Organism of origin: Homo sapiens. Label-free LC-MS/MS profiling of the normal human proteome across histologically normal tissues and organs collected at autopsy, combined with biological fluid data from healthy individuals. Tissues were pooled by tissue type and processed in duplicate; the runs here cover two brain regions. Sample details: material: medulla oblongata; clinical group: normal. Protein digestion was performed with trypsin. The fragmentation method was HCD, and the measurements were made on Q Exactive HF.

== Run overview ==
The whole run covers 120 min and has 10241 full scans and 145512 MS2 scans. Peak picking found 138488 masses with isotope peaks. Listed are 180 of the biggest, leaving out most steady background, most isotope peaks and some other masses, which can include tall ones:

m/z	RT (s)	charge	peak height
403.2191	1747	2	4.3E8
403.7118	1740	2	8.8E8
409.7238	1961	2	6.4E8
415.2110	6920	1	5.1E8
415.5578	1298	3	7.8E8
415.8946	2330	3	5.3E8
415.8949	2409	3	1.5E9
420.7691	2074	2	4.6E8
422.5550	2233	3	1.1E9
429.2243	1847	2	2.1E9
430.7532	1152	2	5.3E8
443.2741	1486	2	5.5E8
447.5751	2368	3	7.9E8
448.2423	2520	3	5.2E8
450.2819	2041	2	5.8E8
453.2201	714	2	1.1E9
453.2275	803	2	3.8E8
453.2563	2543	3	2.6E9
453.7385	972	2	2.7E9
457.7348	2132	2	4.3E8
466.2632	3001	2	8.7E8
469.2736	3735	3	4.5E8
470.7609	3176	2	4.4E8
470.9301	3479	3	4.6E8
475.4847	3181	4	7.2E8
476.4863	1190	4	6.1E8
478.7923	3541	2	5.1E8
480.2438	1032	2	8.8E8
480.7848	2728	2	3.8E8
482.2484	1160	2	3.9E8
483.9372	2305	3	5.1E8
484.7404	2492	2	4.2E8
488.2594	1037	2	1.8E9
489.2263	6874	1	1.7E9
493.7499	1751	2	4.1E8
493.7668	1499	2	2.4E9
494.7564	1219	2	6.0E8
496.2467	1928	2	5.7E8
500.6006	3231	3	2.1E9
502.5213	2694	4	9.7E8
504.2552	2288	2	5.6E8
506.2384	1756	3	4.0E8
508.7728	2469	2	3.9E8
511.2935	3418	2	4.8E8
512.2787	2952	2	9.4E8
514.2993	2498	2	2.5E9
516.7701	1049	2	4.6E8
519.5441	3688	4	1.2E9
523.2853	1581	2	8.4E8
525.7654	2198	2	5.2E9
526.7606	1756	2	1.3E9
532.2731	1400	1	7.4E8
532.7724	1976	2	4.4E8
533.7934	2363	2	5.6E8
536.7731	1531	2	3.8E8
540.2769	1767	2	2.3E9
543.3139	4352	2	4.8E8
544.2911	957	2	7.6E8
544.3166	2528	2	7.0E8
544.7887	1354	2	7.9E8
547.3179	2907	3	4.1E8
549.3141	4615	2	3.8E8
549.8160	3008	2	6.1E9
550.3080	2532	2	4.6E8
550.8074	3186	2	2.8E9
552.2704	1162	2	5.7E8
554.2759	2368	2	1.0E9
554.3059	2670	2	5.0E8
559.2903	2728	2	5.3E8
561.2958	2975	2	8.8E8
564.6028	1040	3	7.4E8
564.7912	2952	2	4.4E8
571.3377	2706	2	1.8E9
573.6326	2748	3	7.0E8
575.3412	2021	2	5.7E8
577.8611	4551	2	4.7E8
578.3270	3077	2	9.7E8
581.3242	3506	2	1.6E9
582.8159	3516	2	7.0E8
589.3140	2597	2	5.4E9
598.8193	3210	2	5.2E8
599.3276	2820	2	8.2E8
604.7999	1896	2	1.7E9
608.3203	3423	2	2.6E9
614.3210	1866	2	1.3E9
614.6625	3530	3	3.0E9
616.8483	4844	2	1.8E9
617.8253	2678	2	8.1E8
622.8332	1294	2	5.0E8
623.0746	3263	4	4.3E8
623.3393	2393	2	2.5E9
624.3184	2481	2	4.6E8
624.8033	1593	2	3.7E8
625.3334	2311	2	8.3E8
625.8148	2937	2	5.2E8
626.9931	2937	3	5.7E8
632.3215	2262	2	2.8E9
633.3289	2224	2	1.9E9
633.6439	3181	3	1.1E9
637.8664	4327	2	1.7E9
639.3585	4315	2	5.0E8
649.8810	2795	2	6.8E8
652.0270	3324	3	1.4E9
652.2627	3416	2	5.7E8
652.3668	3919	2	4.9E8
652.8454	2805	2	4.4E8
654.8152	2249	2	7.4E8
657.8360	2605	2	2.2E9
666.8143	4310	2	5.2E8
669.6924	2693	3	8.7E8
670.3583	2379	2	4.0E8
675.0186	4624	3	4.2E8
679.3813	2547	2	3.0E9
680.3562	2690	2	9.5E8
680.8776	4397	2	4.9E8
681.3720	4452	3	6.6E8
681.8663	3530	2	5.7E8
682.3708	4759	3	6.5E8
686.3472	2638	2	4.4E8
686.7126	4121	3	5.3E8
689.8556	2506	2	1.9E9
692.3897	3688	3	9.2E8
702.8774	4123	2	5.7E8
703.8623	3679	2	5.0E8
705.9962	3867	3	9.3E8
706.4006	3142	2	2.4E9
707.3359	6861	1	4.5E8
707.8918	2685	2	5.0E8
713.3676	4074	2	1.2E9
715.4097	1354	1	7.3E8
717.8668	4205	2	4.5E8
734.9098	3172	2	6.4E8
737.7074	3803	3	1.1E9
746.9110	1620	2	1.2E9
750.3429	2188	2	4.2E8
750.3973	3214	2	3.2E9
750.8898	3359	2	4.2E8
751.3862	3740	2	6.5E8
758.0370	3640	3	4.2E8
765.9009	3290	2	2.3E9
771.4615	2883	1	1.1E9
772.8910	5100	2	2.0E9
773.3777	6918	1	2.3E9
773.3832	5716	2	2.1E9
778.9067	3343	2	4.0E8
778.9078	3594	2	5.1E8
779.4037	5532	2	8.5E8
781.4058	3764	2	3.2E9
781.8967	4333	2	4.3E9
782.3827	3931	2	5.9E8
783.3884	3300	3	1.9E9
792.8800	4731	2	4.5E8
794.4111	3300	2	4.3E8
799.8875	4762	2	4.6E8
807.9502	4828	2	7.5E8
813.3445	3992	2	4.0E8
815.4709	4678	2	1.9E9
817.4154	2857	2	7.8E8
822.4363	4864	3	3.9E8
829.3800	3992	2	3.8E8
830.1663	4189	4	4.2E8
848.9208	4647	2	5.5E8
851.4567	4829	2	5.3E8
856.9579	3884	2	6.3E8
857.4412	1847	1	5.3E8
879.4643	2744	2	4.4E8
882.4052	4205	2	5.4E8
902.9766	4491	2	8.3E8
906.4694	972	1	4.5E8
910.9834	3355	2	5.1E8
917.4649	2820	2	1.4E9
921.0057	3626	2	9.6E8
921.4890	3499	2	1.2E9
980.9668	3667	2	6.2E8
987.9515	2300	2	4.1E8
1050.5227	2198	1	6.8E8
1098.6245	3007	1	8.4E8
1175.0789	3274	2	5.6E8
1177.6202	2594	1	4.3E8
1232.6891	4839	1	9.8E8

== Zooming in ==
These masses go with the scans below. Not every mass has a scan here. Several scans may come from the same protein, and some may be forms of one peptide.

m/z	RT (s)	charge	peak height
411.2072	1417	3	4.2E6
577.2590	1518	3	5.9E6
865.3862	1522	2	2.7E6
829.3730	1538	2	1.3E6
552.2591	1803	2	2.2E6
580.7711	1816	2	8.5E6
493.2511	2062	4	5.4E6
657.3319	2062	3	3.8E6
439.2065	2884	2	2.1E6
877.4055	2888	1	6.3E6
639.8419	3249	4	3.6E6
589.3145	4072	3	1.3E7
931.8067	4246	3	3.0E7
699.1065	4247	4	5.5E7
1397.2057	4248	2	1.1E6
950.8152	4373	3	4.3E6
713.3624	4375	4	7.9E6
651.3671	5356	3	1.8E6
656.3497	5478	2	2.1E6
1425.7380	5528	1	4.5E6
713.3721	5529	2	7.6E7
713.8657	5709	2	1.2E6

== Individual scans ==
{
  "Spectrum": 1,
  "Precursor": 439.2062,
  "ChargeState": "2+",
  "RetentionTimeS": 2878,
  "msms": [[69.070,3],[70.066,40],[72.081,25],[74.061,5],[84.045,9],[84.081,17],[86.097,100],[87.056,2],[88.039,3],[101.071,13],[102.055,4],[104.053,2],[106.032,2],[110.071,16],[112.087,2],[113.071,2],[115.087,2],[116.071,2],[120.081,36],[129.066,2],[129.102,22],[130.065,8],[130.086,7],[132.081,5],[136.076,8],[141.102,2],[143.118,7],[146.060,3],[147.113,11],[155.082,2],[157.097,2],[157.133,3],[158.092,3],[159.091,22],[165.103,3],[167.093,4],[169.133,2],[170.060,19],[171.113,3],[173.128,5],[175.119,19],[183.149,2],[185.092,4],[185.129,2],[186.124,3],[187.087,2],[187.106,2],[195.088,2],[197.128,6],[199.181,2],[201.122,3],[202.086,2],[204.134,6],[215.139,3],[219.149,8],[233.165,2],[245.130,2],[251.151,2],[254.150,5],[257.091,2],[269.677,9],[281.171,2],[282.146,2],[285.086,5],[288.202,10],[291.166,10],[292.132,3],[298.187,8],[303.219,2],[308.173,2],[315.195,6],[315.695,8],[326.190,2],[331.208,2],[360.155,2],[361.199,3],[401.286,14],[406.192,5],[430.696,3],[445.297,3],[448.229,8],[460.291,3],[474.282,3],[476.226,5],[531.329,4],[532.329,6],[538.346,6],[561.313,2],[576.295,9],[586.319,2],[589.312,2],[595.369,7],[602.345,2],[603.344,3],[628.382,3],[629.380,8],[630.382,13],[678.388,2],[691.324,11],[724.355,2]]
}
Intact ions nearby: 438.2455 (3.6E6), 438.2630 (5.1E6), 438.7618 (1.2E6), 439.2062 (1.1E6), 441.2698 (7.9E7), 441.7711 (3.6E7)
Marked peaks: y1 +K (147.11), y2 +G (204.13), y3 +S (291.17), y4 +D (406.19), y6 +GL (576.30), y7 +D (691.32), y1-H2O (129.10), y1-NH3 (130.09), y2-H2O (186.12), y2-NH3 (187.11), y4-NH3 2+ (195.09), prec-NH3 2+ (430.70), immonium K-NH3 (84.08), immonium L/I (86.10), immonium D (88.04), immonium W (159.09)
Ranking:
- WDGLDSGK, good, 90%
From: Phosphatidylethanolamine-binding protein 1 (PEBP1, P30086)

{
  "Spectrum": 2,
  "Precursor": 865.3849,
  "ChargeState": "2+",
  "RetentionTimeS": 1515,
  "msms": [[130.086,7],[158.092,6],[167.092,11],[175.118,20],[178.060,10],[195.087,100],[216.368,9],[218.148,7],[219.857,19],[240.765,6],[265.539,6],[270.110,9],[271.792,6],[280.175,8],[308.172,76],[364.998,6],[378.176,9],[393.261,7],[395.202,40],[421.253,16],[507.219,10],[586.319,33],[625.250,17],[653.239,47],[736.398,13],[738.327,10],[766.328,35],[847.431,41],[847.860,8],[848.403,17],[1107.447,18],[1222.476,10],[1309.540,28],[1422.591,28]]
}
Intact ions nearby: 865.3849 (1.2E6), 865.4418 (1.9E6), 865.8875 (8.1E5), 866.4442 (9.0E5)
Marked peaks: y2 +AK (218.15), y6 (586.32), y11 (1107.45), y12 +D (1222.48), y14 +IS (1422.59), b2 +GH (195.09), b3 +I (308.17), b4 +I (421.25), y1-NH3 (130.09), a2 (167.09), a3 (280.18), a4 (393.26)
Ranking:
- GHIISDGGC[+57.0215]SC[+57.0215]PGDVAK, good, 90%
From: GMP reductase 2 (GMPR2, Q9P2T1)

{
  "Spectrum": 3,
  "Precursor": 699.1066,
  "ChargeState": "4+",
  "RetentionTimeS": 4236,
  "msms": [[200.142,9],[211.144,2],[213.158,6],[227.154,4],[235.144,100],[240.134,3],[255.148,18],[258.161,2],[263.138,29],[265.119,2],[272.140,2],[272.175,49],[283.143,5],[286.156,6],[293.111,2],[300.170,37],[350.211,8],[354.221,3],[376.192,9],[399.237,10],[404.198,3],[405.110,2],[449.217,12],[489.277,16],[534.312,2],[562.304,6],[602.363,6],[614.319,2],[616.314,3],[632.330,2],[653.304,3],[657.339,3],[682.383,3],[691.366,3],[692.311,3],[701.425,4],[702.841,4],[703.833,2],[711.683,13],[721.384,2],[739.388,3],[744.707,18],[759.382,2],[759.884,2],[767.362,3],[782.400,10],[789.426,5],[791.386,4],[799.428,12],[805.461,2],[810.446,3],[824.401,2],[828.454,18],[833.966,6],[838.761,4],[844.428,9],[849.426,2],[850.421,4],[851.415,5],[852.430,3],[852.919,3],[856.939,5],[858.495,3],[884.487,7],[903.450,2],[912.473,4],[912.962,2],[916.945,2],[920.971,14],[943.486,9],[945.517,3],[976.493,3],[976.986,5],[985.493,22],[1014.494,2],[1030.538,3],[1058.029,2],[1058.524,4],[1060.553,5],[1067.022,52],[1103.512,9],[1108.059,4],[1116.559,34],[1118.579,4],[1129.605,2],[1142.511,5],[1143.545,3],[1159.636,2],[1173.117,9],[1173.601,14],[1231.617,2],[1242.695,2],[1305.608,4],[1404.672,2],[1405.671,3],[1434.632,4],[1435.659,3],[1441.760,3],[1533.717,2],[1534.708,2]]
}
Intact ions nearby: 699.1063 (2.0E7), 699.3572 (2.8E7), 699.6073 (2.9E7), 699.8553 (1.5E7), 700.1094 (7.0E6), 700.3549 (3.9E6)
Marked peaks: y3 +SNR (376.19), y4 +L (489.28), y5 +I (602.36), y6 2+ +P (350.21), y7 +E (828.45), y8 +D (943.49), y9 +C[+57.0215] (1103.51), y10 +K (1231.62), y10 2+ (616.31), y12 +PL (1441.76), y12 2+ (721.38), y13 2+ +R (799.43), y14 2+ +D (856.94), y15 2+ +Q (920.97), y15 3+ (614.32), y16 2+ +E (985.49), y16 3+ (657.34), y17 2+ +Y (1067.02), y17 3+ (711.68), y18 2+ +V (1116.56), y18 3+ (744.71), y19 2+ +L (1173.12), y19 3+ (782.40), y20 3+ +W (844.43), b2 +YV (263.14), b3 +W (449.22), b4 +L (562.30), y2-NH3 (272.14), y6-NH3 (682.38), y7-H2O (810.45), y15-NH3 2+ (912.47), y16-H2O 2+ (976.49), y16-NH3 2+ (976.99), y17-H2O 2+ (1058.03), y17-NH3 2+ (1058.52), y18-NH3 2+ (1108.06), b14-H2O 2+ (916.95), a2 (235.14), a4 (534.31), int. PL (211.14), int. LV (213.16), int. VW-CO (258.16), int. YE-CO (265.12), int. WL-CO (272.18), int. VW (286.16), int. YE (293.11), int. WL (300.17), int. VWL (399.24), int. C[+57.0215]DE (405.11)
Ranking:
- YVWLVYEQDRPLKC[+57.0215]DEPILSNR, firm, 99%
From: Phosphatidylethanolamine-binding protein 1 (PEBP1, P30086)

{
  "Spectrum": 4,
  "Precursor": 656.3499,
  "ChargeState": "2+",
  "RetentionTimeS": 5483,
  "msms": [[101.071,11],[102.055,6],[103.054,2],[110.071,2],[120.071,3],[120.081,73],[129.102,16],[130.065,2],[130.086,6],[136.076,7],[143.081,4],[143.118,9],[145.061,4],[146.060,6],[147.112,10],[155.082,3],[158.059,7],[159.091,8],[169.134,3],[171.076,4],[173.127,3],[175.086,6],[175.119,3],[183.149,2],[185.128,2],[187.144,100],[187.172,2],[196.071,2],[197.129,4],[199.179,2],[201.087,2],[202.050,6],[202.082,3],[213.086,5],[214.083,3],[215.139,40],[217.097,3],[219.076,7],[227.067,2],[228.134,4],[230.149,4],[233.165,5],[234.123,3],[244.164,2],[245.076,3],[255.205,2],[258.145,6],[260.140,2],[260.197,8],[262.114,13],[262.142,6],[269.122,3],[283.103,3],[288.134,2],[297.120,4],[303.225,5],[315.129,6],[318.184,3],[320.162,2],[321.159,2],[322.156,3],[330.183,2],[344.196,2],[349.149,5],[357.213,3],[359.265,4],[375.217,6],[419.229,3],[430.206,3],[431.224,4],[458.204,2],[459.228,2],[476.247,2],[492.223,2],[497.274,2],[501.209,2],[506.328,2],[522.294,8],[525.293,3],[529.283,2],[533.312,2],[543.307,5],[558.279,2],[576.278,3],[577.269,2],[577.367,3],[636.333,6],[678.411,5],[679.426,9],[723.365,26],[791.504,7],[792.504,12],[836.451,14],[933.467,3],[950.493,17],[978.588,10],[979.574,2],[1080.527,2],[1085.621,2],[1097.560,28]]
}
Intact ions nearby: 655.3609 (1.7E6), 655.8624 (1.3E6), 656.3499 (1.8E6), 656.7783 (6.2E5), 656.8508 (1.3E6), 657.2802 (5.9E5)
Marked peaks: y1 +K (147.11), y2 +D (262.14), y4 +FL (522.29), y5 +N (636.33), y6 +S (723.37), y7 +L (836.45), y8 +N (950.49), y9 +F (1097.56), b2 +TL (215.14), b4 +FN (476.25), y1-H2O (129.10), y1-NH3 (130.09), y3-H2O (357.21), y8-NH3 (933.47), y9-NH3 (1080.53), b2-H2O (197.13), b3-H2O (344.20), a2 (187.14), int. SN (202.08), int. NL (228.13), int. SNF (349.15), immonium F (120.08)
Ranking:
- TLFNLSNFLDK, firm, 99%
From: Clathrin coat assembly protein AP180 (SNAP91, O60641) (or a close relative)

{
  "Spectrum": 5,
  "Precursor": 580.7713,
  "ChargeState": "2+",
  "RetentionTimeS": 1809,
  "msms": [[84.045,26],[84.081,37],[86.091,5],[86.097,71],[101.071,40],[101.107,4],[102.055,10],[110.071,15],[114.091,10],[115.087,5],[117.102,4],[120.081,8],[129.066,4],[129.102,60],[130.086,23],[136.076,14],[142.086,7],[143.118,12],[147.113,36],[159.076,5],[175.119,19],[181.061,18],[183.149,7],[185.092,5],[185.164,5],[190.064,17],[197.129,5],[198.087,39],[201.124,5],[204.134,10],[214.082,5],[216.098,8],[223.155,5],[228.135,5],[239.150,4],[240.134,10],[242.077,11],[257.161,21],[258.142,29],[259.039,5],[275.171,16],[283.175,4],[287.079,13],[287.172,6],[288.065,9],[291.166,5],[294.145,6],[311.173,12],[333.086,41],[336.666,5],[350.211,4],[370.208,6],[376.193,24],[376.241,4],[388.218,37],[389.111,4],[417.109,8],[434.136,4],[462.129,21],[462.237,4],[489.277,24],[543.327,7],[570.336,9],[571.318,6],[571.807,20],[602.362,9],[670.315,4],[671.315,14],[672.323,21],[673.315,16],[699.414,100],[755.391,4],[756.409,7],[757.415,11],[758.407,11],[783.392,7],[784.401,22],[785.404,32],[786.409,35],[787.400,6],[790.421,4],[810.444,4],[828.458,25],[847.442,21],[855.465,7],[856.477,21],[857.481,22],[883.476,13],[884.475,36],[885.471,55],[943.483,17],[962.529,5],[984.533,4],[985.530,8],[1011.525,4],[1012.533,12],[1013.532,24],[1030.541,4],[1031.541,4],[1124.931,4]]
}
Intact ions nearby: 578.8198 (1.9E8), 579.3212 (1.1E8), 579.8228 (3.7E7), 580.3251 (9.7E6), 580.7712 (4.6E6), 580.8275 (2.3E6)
Compared with scan 3, this peptide measures about 1632.87 Da lighter. Shared peaks include scan 3's y3, y4, y5, y6 2+, y7 and y8.
Marked peaks: y1 +R (175.12), y3 +SN (376.19), y4 +L (489.28), y5 +I (602.36), y6 +P (699.41), y6 2+ (350.21), y7 +E (828.46), y8 +D (943.48), b2 +[+57.0215]-C[+57.0215]D (333.09), b3 +E (462.13), y7-H2O (810.44), a1 (190.06), a3 (434.14), immonium E-H2O (84.05), immonium L/I (86.10), immonium E (102.06)
Ranking:
- [+57.0215]-C[+57.0215]DEPILSNR, good, 90%
From: Phosphatidylethanolamine-binding protein 1 (PEBP1, P30086)

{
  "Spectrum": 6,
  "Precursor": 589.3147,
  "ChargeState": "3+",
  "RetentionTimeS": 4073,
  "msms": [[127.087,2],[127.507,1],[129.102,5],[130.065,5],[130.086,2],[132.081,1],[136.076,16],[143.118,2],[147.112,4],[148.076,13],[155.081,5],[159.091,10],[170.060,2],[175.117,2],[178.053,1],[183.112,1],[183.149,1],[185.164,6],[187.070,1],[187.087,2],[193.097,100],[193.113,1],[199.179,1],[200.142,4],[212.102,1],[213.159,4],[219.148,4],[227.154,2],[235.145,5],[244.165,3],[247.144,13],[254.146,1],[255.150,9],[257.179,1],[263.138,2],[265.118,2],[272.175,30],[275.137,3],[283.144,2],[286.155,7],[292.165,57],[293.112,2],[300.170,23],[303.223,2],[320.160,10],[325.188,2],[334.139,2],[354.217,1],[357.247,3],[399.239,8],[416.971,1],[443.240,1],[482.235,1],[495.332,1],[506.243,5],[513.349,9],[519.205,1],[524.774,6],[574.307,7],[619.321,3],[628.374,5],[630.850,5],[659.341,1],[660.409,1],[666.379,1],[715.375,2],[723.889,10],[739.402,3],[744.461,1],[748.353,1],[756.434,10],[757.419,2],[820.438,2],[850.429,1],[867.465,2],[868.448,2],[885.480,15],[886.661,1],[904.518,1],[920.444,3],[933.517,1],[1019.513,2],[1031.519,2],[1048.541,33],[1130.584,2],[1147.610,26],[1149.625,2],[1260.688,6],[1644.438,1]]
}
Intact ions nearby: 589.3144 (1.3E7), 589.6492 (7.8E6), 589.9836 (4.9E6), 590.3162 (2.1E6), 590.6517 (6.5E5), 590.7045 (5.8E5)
Marked peaks: y1 +K (147.11), y3 +PL (357.25), y4 +R (513.35), y4 2+ (257.18), y5 +D (628.37), y6 +Q (756.43), y7 +E (885.48), y7 2+ (443.24), y8 +Y (1048.54), y8 2+ (524.77), y9 +V (1147.61), y9 2+ (574.31), y10 +L (1260.69), y10 2+ (630.85), y11 2+ +W (723.89), b2 +[+57.0215]-YV (320.16), b3 +W (506.24), b4 +L (619.32), y1-H2O (129.10), y1-NH3 (130.09), y6-NH3 (739.40), y7-H2O (867.47), y7-NH3 (868.45), y8-NH3 (1031.52), y9-NH3 (1130.58), y11-NH3 2+ (715.38), a1 (193.10), a2 (292.17), int. LV-CO (185.16), int. LV (213.16), int. VY-CO (235.15), int. VY (263.14), int. YE-CO (265.12), int. WL-CO (272.18), int. VW (286.16), int. YE (293.11), int. WL (300.17), int. VWL (399.24), immonium Y (136.08), immonium W (159.09)
Ranking:
- [+57.0215]-YVWLVYEQDRPLK, fair, 70%
From: Phosphatidylethanolamine-binding protein 1 (PEBP1, P30086), if the peptide is right

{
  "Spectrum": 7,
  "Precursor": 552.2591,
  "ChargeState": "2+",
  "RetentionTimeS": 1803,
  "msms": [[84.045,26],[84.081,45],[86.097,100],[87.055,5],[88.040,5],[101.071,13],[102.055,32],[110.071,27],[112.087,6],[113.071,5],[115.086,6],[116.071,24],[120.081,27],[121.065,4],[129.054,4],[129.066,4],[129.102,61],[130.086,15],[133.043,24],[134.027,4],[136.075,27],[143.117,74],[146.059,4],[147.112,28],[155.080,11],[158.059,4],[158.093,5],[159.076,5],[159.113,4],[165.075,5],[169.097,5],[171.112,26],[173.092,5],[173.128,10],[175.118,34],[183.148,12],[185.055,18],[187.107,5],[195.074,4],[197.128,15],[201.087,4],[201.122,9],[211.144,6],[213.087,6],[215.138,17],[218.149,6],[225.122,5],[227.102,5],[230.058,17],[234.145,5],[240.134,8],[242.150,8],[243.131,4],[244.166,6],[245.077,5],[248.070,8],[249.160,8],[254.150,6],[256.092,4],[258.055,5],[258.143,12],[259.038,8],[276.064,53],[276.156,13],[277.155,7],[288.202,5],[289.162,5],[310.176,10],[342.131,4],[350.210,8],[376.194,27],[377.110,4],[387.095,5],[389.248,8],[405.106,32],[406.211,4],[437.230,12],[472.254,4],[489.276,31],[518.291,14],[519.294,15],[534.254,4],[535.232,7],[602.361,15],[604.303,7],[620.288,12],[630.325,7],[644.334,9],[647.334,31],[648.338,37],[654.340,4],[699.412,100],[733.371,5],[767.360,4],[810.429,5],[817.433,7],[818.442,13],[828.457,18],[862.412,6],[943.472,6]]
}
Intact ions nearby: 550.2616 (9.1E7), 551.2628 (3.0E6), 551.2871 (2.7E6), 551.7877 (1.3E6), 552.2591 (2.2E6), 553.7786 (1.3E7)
Relative to scan 5, this peptide measures about 57.02 Da lighter. The peaks in common include scan 5's y1, y3, y4, y5, y6, y6 2+ and y7. Moved by the same mass: that scan's b2 to 276.06, b3 to 405.11.
Marked peaks: y1 +R (175.12), y2 +N (289.16), y3 +S (376.19), y4 +L (489.28), y5 +I (602.36), y6 +P (699.41), y6 2+ (350.21), y7 +E (828.46), b2 +C[+57.0215]D (276.06), b3 +E (405.11), y1-NH3 (158.09), b2-H2O (258.06), b3-H2O (387.10), a1 (133.04), a2 (248.07), a3 (377.11), int. DEP (342.13), immonium E-H2O (84.05), immonium L/I (86.10), immonium N (87.06), immonium D (88.04), immonium E (102.06), immonium R-NH3 (112.09)
Ranking:
- C[+57.0215]DEPILSNR, firm, 99%
From: Phosphatidylethanolamine-binding protein 1 (PEBP1, P30086)

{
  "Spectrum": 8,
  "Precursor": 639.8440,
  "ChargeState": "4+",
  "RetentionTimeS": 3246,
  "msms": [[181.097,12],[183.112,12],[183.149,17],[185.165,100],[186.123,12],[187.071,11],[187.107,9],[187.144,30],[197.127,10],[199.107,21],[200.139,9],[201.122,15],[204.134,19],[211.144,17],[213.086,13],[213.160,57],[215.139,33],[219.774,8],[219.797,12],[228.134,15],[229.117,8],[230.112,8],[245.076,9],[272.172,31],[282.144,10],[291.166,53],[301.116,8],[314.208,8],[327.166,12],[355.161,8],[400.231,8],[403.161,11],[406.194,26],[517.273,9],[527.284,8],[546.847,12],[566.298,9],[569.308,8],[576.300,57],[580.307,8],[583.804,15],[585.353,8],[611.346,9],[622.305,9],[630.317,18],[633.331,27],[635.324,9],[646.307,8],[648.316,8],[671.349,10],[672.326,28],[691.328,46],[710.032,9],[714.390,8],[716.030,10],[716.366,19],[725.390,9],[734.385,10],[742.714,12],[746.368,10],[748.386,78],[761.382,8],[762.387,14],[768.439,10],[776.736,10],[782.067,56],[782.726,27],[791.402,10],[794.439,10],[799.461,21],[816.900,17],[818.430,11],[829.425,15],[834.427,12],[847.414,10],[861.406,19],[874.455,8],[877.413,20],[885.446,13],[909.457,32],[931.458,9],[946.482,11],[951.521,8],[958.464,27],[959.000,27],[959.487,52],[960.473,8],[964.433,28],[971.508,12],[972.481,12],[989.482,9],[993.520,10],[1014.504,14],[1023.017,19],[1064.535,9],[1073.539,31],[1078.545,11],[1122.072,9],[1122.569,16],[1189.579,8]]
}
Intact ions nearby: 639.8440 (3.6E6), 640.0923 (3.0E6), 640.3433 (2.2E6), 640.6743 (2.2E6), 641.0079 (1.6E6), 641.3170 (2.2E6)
Relative to scan 1, this peptide measures about 1678.95 Da heavier. Shared peaks include that scan's y2, y3, y4, y6 and y7.
Marked peaks: y2 +GK (204.13), y3 +S (291.17), y4 +D (406.19), y6 +GL (576.30), y7 +D (691.33), y8 +W (877.41), y9 +S (964.43), y15 2+ (816.90), y16 2+ +K[+57.0215] (909.46), y17 2+ +V (959.00), y18 2+ +Q (1023.02), y19 2+ +T (1073.54), y19 3+ (716.03), y20 2+ +P (1122.07), y20 3+ (748.39), y21 3+ +T (782.07), b2 +VL (213.16), b3 +T (314.21), y2-H2O (186.12), y2-NH3 (187.11), y18-NH3 2+ (1014.50), y19-H2O 2+ (1064.54), a2 (185.17), int. TP-H2O (181.10), int. SI-H2O (183.11), int. LT-CO (187.14), int. LT-H2O (197.13), int. TP (199.11), int. QV-CO (200.14), int. SI (201.12), int. LT (215.14), int. QV (228.13), int. LD (229.12), int. TQ (230.11), int. PTQ (327.17), int. PTQVK[+57.0215] (611.35), int. PTQVK[+57.0215]N (725.39), y19 3+ isotope (716.37), y20 2+ isotope (1122.57)
Ranking:
- VLTPTQVK[+57.0215]NRPTSISWDGLDSGK, good, 90%
From: Phosphatidylethanolamine-binding protein 1 (PEBP1, P30086)

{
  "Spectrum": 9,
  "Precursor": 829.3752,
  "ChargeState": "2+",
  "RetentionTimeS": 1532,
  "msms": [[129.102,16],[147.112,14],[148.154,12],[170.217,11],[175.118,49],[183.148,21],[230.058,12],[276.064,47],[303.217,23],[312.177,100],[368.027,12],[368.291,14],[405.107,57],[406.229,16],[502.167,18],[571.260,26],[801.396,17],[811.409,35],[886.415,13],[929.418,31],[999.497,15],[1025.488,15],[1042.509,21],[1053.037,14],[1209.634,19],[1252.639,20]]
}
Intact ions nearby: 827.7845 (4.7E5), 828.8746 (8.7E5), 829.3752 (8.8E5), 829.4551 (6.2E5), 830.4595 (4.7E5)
Marked peaks: y1 +R (175.12), y2 +H (312.18), y5 +SGD (571.26), y8 +SN[+0.9840]R (929.42), y9 +L (1042.51), y11 +PI (1252.64), b2 +C[+57.0215]D (276.06), b3 +E (405.11), b4 +P (502.17), y9-NH3 (1025.49)
Ranking:
- C[+57.0215]DEPILSN[+0.9840]RSGDHR isolated at M+1, good, 90%
From: Phosphatidylethanolamine-binding protein 1 (PEBP1, P30086)

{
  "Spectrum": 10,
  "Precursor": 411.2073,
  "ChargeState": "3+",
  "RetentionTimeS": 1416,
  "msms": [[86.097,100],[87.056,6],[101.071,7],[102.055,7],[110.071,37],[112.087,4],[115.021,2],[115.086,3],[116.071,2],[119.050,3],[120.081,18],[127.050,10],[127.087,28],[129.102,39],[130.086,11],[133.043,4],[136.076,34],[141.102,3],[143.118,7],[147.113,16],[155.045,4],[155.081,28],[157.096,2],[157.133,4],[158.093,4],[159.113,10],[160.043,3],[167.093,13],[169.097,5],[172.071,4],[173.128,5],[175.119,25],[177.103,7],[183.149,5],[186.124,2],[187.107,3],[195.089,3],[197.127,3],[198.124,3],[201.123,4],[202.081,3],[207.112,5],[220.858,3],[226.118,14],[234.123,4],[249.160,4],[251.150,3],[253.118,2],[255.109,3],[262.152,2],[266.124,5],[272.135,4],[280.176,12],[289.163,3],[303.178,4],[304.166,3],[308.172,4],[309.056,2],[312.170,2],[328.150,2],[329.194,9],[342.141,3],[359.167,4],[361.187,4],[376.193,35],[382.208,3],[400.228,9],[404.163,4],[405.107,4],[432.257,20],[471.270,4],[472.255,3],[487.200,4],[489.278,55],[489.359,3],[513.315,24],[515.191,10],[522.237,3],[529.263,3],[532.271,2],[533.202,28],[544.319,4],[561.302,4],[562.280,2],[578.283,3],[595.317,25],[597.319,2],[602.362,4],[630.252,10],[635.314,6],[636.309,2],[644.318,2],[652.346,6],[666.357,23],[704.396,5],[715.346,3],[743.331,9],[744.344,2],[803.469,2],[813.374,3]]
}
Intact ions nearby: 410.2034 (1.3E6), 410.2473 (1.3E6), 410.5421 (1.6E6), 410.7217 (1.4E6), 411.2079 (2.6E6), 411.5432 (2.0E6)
Compared with scan 5, the neutral mass is about 71.07 Da heavier. The peaks in common include scan 5's y1, y3, y4 and y5. Moved by the same mass: scan 5's b2 to 404.16 (b3 here), b3 to 533.20 (b4 here).
Marked peaks: y1 +R (175.12), y2 +N (289.16), y3 +S (376.19), y4 +L (489.28), y5 +I (602.36), b3 +KC[+57.0215]D (404.16), b4 +E (533.20), b5 +P (630.25), b6 +I (743.33), y1-NH3 (158.09), y2-NH3 (272.14), y3-NH3 (359.17), y4-H2O (471.27), y4-NH3 (472.26), b4-H2O (515.19), a6 (715.35), int. C[+57.0215]DE (405.11), immonium L/I (86.10), immonium N (87.06), immonium E (102.06), immonium R-NH3 (112.09), immonium C(cam) (133.04)
Ranking:
- KC[+57.0215]DEPILSNR, firm, 99%
From: Phosphatidylethanolamine-binding protein 1 (PEBP1, P30086)

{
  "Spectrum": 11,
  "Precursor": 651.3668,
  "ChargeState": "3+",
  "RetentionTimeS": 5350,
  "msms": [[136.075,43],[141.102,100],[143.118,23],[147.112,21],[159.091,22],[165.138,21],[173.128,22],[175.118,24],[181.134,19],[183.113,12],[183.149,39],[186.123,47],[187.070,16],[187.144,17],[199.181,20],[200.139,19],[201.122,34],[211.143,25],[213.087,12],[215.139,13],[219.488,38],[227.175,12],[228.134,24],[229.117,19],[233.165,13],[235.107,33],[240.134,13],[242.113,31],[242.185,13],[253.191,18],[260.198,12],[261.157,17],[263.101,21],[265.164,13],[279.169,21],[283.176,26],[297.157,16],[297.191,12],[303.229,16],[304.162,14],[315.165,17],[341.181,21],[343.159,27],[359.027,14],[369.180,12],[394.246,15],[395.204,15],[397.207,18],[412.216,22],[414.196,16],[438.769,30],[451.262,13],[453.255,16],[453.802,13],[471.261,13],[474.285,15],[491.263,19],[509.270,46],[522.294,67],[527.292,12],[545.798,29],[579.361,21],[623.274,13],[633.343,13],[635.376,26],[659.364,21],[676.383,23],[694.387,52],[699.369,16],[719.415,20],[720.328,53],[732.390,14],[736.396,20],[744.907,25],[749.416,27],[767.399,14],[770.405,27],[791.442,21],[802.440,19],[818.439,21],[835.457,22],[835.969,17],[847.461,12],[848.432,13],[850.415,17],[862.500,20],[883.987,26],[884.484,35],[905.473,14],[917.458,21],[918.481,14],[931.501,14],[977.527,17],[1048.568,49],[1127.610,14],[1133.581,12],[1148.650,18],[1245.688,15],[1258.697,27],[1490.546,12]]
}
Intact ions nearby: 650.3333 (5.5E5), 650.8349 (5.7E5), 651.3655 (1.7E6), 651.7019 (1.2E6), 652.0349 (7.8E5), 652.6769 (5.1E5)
Marked peaks: y2 +FL (279.17), y4 +KD (522.29), y5 +I (635.38), y6 +N (749.42), y7 +L (862.50), y8 +D (977.53), y9 +A (1048.57), y11 +PL (1258.70), y15 2+ (835.46), y16 2+ +P (883.99), b1 +[+57.0215]-K (186.12), b2 +P (283.18), b4 +PA (451.26), b5 +K (579.36), b6 +D (694.39), b7 +P (791.44), b10 2+ +LAD (545.80), b12 2+ +LN (659.36), y2-H2O (261.16), y6-NH3 (732.39), b2-H2O (265.16), b6-H2O (676.38), int. PAK (297.19), int. AKD (315.17), int. KDP (341.18), int. DLN (343.16), int. PPAK (394.25), int. DPLA (397.21), int. PAKD (412.22), int. ADLN (414.20), int. PPAKD (509.27), y16 2+ isotope (884.48)
Ranking:
- [+57.0215]-KPPAKDPLADLNIKDFL, fair, 80%
- K[+57.0215]PPAKDPLADLNIKDFL, speculative, 10%
These differ only in where the modification sits.
From: Clathrin coat assembly protein AP180 (SNAP91, O60641)

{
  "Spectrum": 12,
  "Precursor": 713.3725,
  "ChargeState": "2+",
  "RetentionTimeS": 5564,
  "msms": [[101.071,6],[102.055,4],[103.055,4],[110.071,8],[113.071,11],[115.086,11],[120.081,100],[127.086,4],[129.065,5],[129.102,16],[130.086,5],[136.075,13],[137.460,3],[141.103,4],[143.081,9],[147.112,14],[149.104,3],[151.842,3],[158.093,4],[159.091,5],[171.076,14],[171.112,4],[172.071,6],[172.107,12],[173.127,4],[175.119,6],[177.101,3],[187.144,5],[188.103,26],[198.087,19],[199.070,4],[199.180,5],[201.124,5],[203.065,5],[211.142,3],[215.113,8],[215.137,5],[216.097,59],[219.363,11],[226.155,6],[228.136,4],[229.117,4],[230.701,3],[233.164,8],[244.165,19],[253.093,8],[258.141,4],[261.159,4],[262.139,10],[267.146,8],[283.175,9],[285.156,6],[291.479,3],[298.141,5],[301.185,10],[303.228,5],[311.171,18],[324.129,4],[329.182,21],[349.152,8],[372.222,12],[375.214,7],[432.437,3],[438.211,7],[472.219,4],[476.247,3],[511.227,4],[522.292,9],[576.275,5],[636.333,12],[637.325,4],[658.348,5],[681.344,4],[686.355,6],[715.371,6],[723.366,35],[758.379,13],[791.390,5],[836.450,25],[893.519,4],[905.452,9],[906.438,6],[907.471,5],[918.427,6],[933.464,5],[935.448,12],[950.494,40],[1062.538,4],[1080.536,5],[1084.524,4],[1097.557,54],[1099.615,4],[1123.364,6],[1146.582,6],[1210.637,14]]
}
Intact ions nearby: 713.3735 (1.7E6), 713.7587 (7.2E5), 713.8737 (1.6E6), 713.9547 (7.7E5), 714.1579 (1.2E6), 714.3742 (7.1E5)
Relative to scan 4, this peptide measures about 114.05 Da heavier. The peaks in common include that scan's y1, y2, y4, y5, y6, y7, y8 and y9. Moved by the same mass: that scan's b2 to 329.18 (b3 here).
Marked peaks: y1 +K (147.11), y2 +D (262.14), y4 +FL (522.29), y5 +N (636.33), y6 +S (723.37), y7 +L (836.45), y8 +N (950.49), y9 +F (1097.56), y10 +L (1210.64), b2 +NT (216.10), b3 +L (329.18), b4 +F (476.25), y1-H2O (129.10), y1-NH3 (130.09), y8-NH3 (933.46), y9-NH3 (1080.54), b2-H2O (198.09), b2-NH3 (199.07), b3-H2O (311.17), b6-NH3 (686.36), b10-H2O (1146.58), a2 (188.10), a3 (301.19), int. LS-CO (173.13), int. TL-CO (187.14), int. LS (201.12), int. TL (215.14), int. NL (228.14), int. LD (229.12), int. LF-CO (233.16), int. LF (261.16), int. SNF (349.15), immonium F (120.08)
Ranking:
- NTLFNLSNFLDK, firm, 99%
From: Clathrin coat assembly protein AP180 (SNAP91, O60641) (or a close relative)

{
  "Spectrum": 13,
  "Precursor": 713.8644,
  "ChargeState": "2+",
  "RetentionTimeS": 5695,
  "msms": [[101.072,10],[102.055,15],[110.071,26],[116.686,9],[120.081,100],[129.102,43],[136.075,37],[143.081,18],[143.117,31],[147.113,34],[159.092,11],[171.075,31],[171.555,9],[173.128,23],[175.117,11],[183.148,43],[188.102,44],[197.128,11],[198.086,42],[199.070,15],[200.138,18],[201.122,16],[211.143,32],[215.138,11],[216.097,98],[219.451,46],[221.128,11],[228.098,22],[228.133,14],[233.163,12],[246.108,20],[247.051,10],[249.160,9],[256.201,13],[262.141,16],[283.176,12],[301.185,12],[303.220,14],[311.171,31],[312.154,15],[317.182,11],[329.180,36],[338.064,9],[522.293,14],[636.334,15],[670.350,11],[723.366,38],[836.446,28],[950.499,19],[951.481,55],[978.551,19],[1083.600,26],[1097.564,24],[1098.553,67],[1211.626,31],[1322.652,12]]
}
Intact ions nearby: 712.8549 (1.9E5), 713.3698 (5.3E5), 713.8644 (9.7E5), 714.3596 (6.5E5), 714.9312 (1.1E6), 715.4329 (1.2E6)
Against scan 12, the neutral mass is about 0.98 Da heavier. Shared peaks include that scan's b2, b3, y1, y2, y4, y5, y6 and y7. Moved by the same mass: scan 12's y8 to 951.48, y9 to 1098.55, y10 to 1211.63.
Marked peaks: y1 +K (147.11), y2 +D (262.14), y4 +FL (522.29), y5 +N (636.33), y6 +S (723.37), y7 +L (836.45), y8 +N[+0.9840] (951.48), y9 +F (1098.55), y10 +L (1211.63), b2 +NT (216.10), b3 +L (329.18), y1-H2O (129.10), b2-H2O (198.09), b2-NH3 (199.07), b3-H2O (311.17), b3-NH3 (312.15), a2 (188.10), a3 (301.19), int. LS-CO (173.13), int. TL-H2O (197.13), int. LS (201.12), int. TL (215.14), immonium F (120.08)
Ranking:
- NTLFN[+0.9840]LSNFLDK, firm, 98%
From: Clathrin coat assembly protein AP180 (SNAP91, O60641) (or a close relative)

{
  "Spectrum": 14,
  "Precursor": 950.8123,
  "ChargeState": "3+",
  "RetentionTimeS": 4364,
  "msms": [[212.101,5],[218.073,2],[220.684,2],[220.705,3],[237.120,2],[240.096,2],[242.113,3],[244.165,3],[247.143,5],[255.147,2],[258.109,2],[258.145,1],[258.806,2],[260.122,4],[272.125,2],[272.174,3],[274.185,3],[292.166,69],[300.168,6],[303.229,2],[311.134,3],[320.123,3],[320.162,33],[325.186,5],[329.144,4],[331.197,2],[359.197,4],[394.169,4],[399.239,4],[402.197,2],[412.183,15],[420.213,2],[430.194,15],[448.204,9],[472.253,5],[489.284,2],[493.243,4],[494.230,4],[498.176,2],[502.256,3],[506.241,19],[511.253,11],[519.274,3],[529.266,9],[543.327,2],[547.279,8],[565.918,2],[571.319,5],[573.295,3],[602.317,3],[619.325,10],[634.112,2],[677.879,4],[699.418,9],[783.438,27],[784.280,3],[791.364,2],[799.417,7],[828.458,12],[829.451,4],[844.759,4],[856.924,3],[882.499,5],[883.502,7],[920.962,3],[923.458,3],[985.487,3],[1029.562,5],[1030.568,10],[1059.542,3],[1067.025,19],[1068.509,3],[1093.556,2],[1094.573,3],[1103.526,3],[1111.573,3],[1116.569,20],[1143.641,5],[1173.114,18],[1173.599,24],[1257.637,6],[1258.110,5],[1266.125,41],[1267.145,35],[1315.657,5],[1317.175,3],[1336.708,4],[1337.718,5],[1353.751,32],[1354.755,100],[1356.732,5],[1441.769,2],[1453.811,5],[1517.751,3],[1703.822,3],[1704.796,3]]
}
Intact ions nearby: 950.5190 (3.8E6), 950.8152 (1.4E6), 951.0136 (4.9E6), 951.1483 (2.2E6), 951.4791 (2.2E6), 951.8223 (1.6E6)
Compared with scan 3, the neutral mass is about 57.02 Da heavier. Shared peaks include that scan's y12, y13 2+, y14 2+, y15 2+, y16 2+, y17 2+, y18 2+ and y19 2+. Shifted by that mass: that scan's b2 to 320.16, b3 to 506.24, b4 to 619.33.
Marked peaks: y4 (489.28), y6 +PI (699.42), y7 +E (828.46), y8 2+ +D (472.25), y9 +C[+57.0215] (1103.53), y12 +PLK (1441.77), y13 2+ +R (799.42), y14 2+ +D (856.92), y15 2+ +Q (920.96), y16 2+ +E (985.49), y17 2+ +Y (1067.03), y18 2+ +V (1116.57), y19 2+ +L (1173.11), y20 2+ +W (1266.13), y21 2+ +V (1315.66), b2 +[+57.0215]-YV (320.16), b3 +W (506.24), b4 +L (619.33), y20-NH3 2+ (1257.64), a2 (292.17), int. VWL (399.24)
Ranking:
- [+57.0215]-YVWLVYEQDRPLKC[+57.0215]DEPILSNR, good, 85%
From: Phosphatidylethanolamine-binding protein 1 (PEBP1, P30086)

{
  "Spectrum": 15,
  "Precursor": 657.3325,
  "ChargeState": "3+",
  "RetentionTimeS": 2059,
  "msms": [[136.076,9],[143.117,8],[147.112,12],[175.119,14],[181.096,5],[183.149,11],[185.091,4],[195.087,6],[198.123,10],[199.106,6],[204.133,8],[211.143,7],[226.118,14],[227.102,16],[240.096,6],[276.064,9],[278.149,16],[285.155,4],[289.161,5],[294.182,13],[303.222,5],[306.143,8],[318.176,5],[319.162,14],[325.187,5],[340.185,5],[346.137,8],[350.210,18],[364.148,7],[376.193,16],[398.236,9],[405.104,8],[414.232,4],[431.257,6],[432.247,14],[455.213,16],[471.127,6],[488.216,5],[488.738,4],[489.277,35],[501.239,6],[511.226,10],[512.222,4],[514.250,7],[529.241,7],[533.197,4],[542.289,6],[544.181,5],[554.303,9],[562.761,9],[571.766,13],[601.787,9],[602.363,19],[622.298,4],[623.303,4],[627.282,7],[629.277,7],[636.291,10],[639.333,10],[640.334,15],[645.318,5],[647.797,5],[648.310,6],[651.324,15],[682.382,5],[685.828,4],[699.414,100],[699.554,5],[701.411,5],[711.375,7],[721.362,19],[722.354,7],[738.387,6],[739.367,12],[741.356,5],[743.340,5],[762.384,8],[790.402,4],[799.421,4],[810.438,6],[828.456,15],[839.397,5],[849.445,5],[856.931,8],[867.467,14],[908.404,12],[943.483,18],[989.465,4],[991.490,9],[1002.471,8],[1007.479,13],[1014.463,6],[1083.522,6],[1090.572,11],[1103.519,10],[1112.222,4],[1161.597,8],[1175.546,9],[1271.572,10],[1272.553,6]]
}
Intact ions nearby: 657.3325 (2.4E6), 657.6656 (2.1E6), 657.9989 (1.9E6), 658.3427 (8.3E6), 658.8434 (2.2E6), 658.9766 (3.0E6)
Compared with scan 10, this peptide measures about 738.38 Da heavier. The peaks in common include scan 10's y1, y2, y3, y4 and y5. Moved by the same mass: that scan's b4 to 1271.57 (b10 here).
Marked peaks: y1 +R (175.12), y2 +N (289.16), y3 +S (376.19), y4 +L (489.28), y5 +I (602.36), y6 +P (699.41), y6 2+ (350.21), y7 +E (828.46), y8 +D (943.48), y9 +C[+57.0215] (1103.52), y13 2+ (799.42), y14 2+ +D (856.93), b4 (529.24), b6 +PL (739.37), b7 +K (867.47), b8 2+ +C[+57.0215] (514.25), b9 2+ +D (571.77), b10 +E (1271.57), b10 2+ (636.29), b12 2+ +PI (741.36), y6-NH3 (682.38), y7-H2O (810.44), b2-H2O (240.10), b4-H2O (511.23), b6-H2O (721.36), b6-NH3 (722.35), b7-H2O (849.45), b9-H2O 2+ (562.76), b10-H2O 2+ (627.28), a4 (501.24), a6 (711.38), prec-H2O 3+ (651.32), int. PL-CO (183.15), int. EP-CO (199.11), int. PL (211.14), int. EP (227.10), int. C[+57.0215]D (276.06), int. EPI (340.19), int. C[+57.0215]DE (405.10), int. DEPI (455.21), int. PLKC[+57.0215]DE (743.34)
Ranking:
- EQDRPLKC[+57.0215]DEPILSNR, firm, 99%
From: Phosphatidylethanolamine-binding protein 1 (PEBP1, P30086)

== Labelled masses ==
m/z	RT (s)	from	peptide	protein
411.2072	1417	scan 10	KC[+57.0215]DEPILSNR	PEBP1
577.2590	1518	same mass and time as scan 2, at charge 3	GHIISDGGC[+57.0215]SC[+57.0215]PGDVAK	GMPR2
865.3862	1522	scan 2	GHIISDGGC[+57.0215]SC[+57.0215]PGDVAK	GMPR2
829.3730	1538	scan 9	C[+57.0215]DEPILSN[+0.9840]RSGDHR isolated at M+1	PEBP1
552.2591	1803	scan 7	C[+57.0215]DEPILSNR	PEBP1
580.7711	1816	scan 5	[+57.0215]-C[+57.0215]DEPILSNR	PEBP1
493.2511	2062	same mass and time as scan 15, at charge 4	EQDRPLKC[+57.0215]DEPILSNR	PEBP1
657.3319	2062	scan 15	EQDRPLKC[+57.0215]DEPILSNR	PEBP1
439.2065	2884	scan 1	WDGLDSGK	PEBP1
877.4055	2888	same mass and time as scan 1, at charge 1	WDGLDSGK	PEBP1
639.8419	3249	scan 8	VLTPTQVK[+57.0215]NRPTSISWDGLDSGK	PEBP1
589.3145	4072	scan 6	[+57.0215]-YVWLVYEQDRPLK (uncertain)	PEBP1, if the peptide is right
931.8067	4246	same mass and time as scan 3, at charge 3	YVWLVYEQDRPLKC[+57.0215]DEPILSNR	PEBP1
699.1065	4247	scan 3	YVWLVYEQDRPLKC[+57.0215]DEPILSNR	PEBP1
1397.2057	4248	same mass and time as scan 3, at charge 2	YVWLVYEQDRPLKC[+57.0215]DEPILSNR	PEBP1
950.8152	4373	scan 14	[+57.0215]-YVWLVYEQDRPLKC[+57.0215]DEPILSNR	PEBP1
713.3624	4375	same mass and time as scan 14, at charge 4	[+57.0215]-YVWLVYEQDRPLKC[+57.0215]DEPILSNR	PEBP1
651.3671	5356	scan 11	[+57.0215]-KPPAKDPLADLNIKDFL (site uncertain)	SNAP91
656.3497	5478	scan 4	TLFNLSNFLDK	SNAP91 (or a close relative)
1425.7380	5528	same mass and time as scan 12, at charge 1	NTLFNLSNFLDK	SNAP91 (or a close relative)
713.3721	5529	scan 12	NTLFNLSNFLDK	SNAP91 (or a close relative)
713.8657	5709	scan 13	NTLFN[+0.9840]LSNFLDK	SNAP91 (or a close relative)

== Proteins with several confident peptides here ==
- Scans 1, 3, 5, 7, 8, 9, 10, 14 and 15: 7 peptides of Phosphatidylethanolamine-binding protein 1 (PEBP1, P30086). These scans cover residues 40-62 and 120-146 of its 187 residues. Scan 6 may belong here too.
- Scans 4, 11, 12 and 13: 3 peptides of Clathrin coat assembly protein AP180 (SNAP91, O60641). These scans cover residues 101-112 and 891-907 of its 907 residues. 2 of the peptides could also come from a close relative.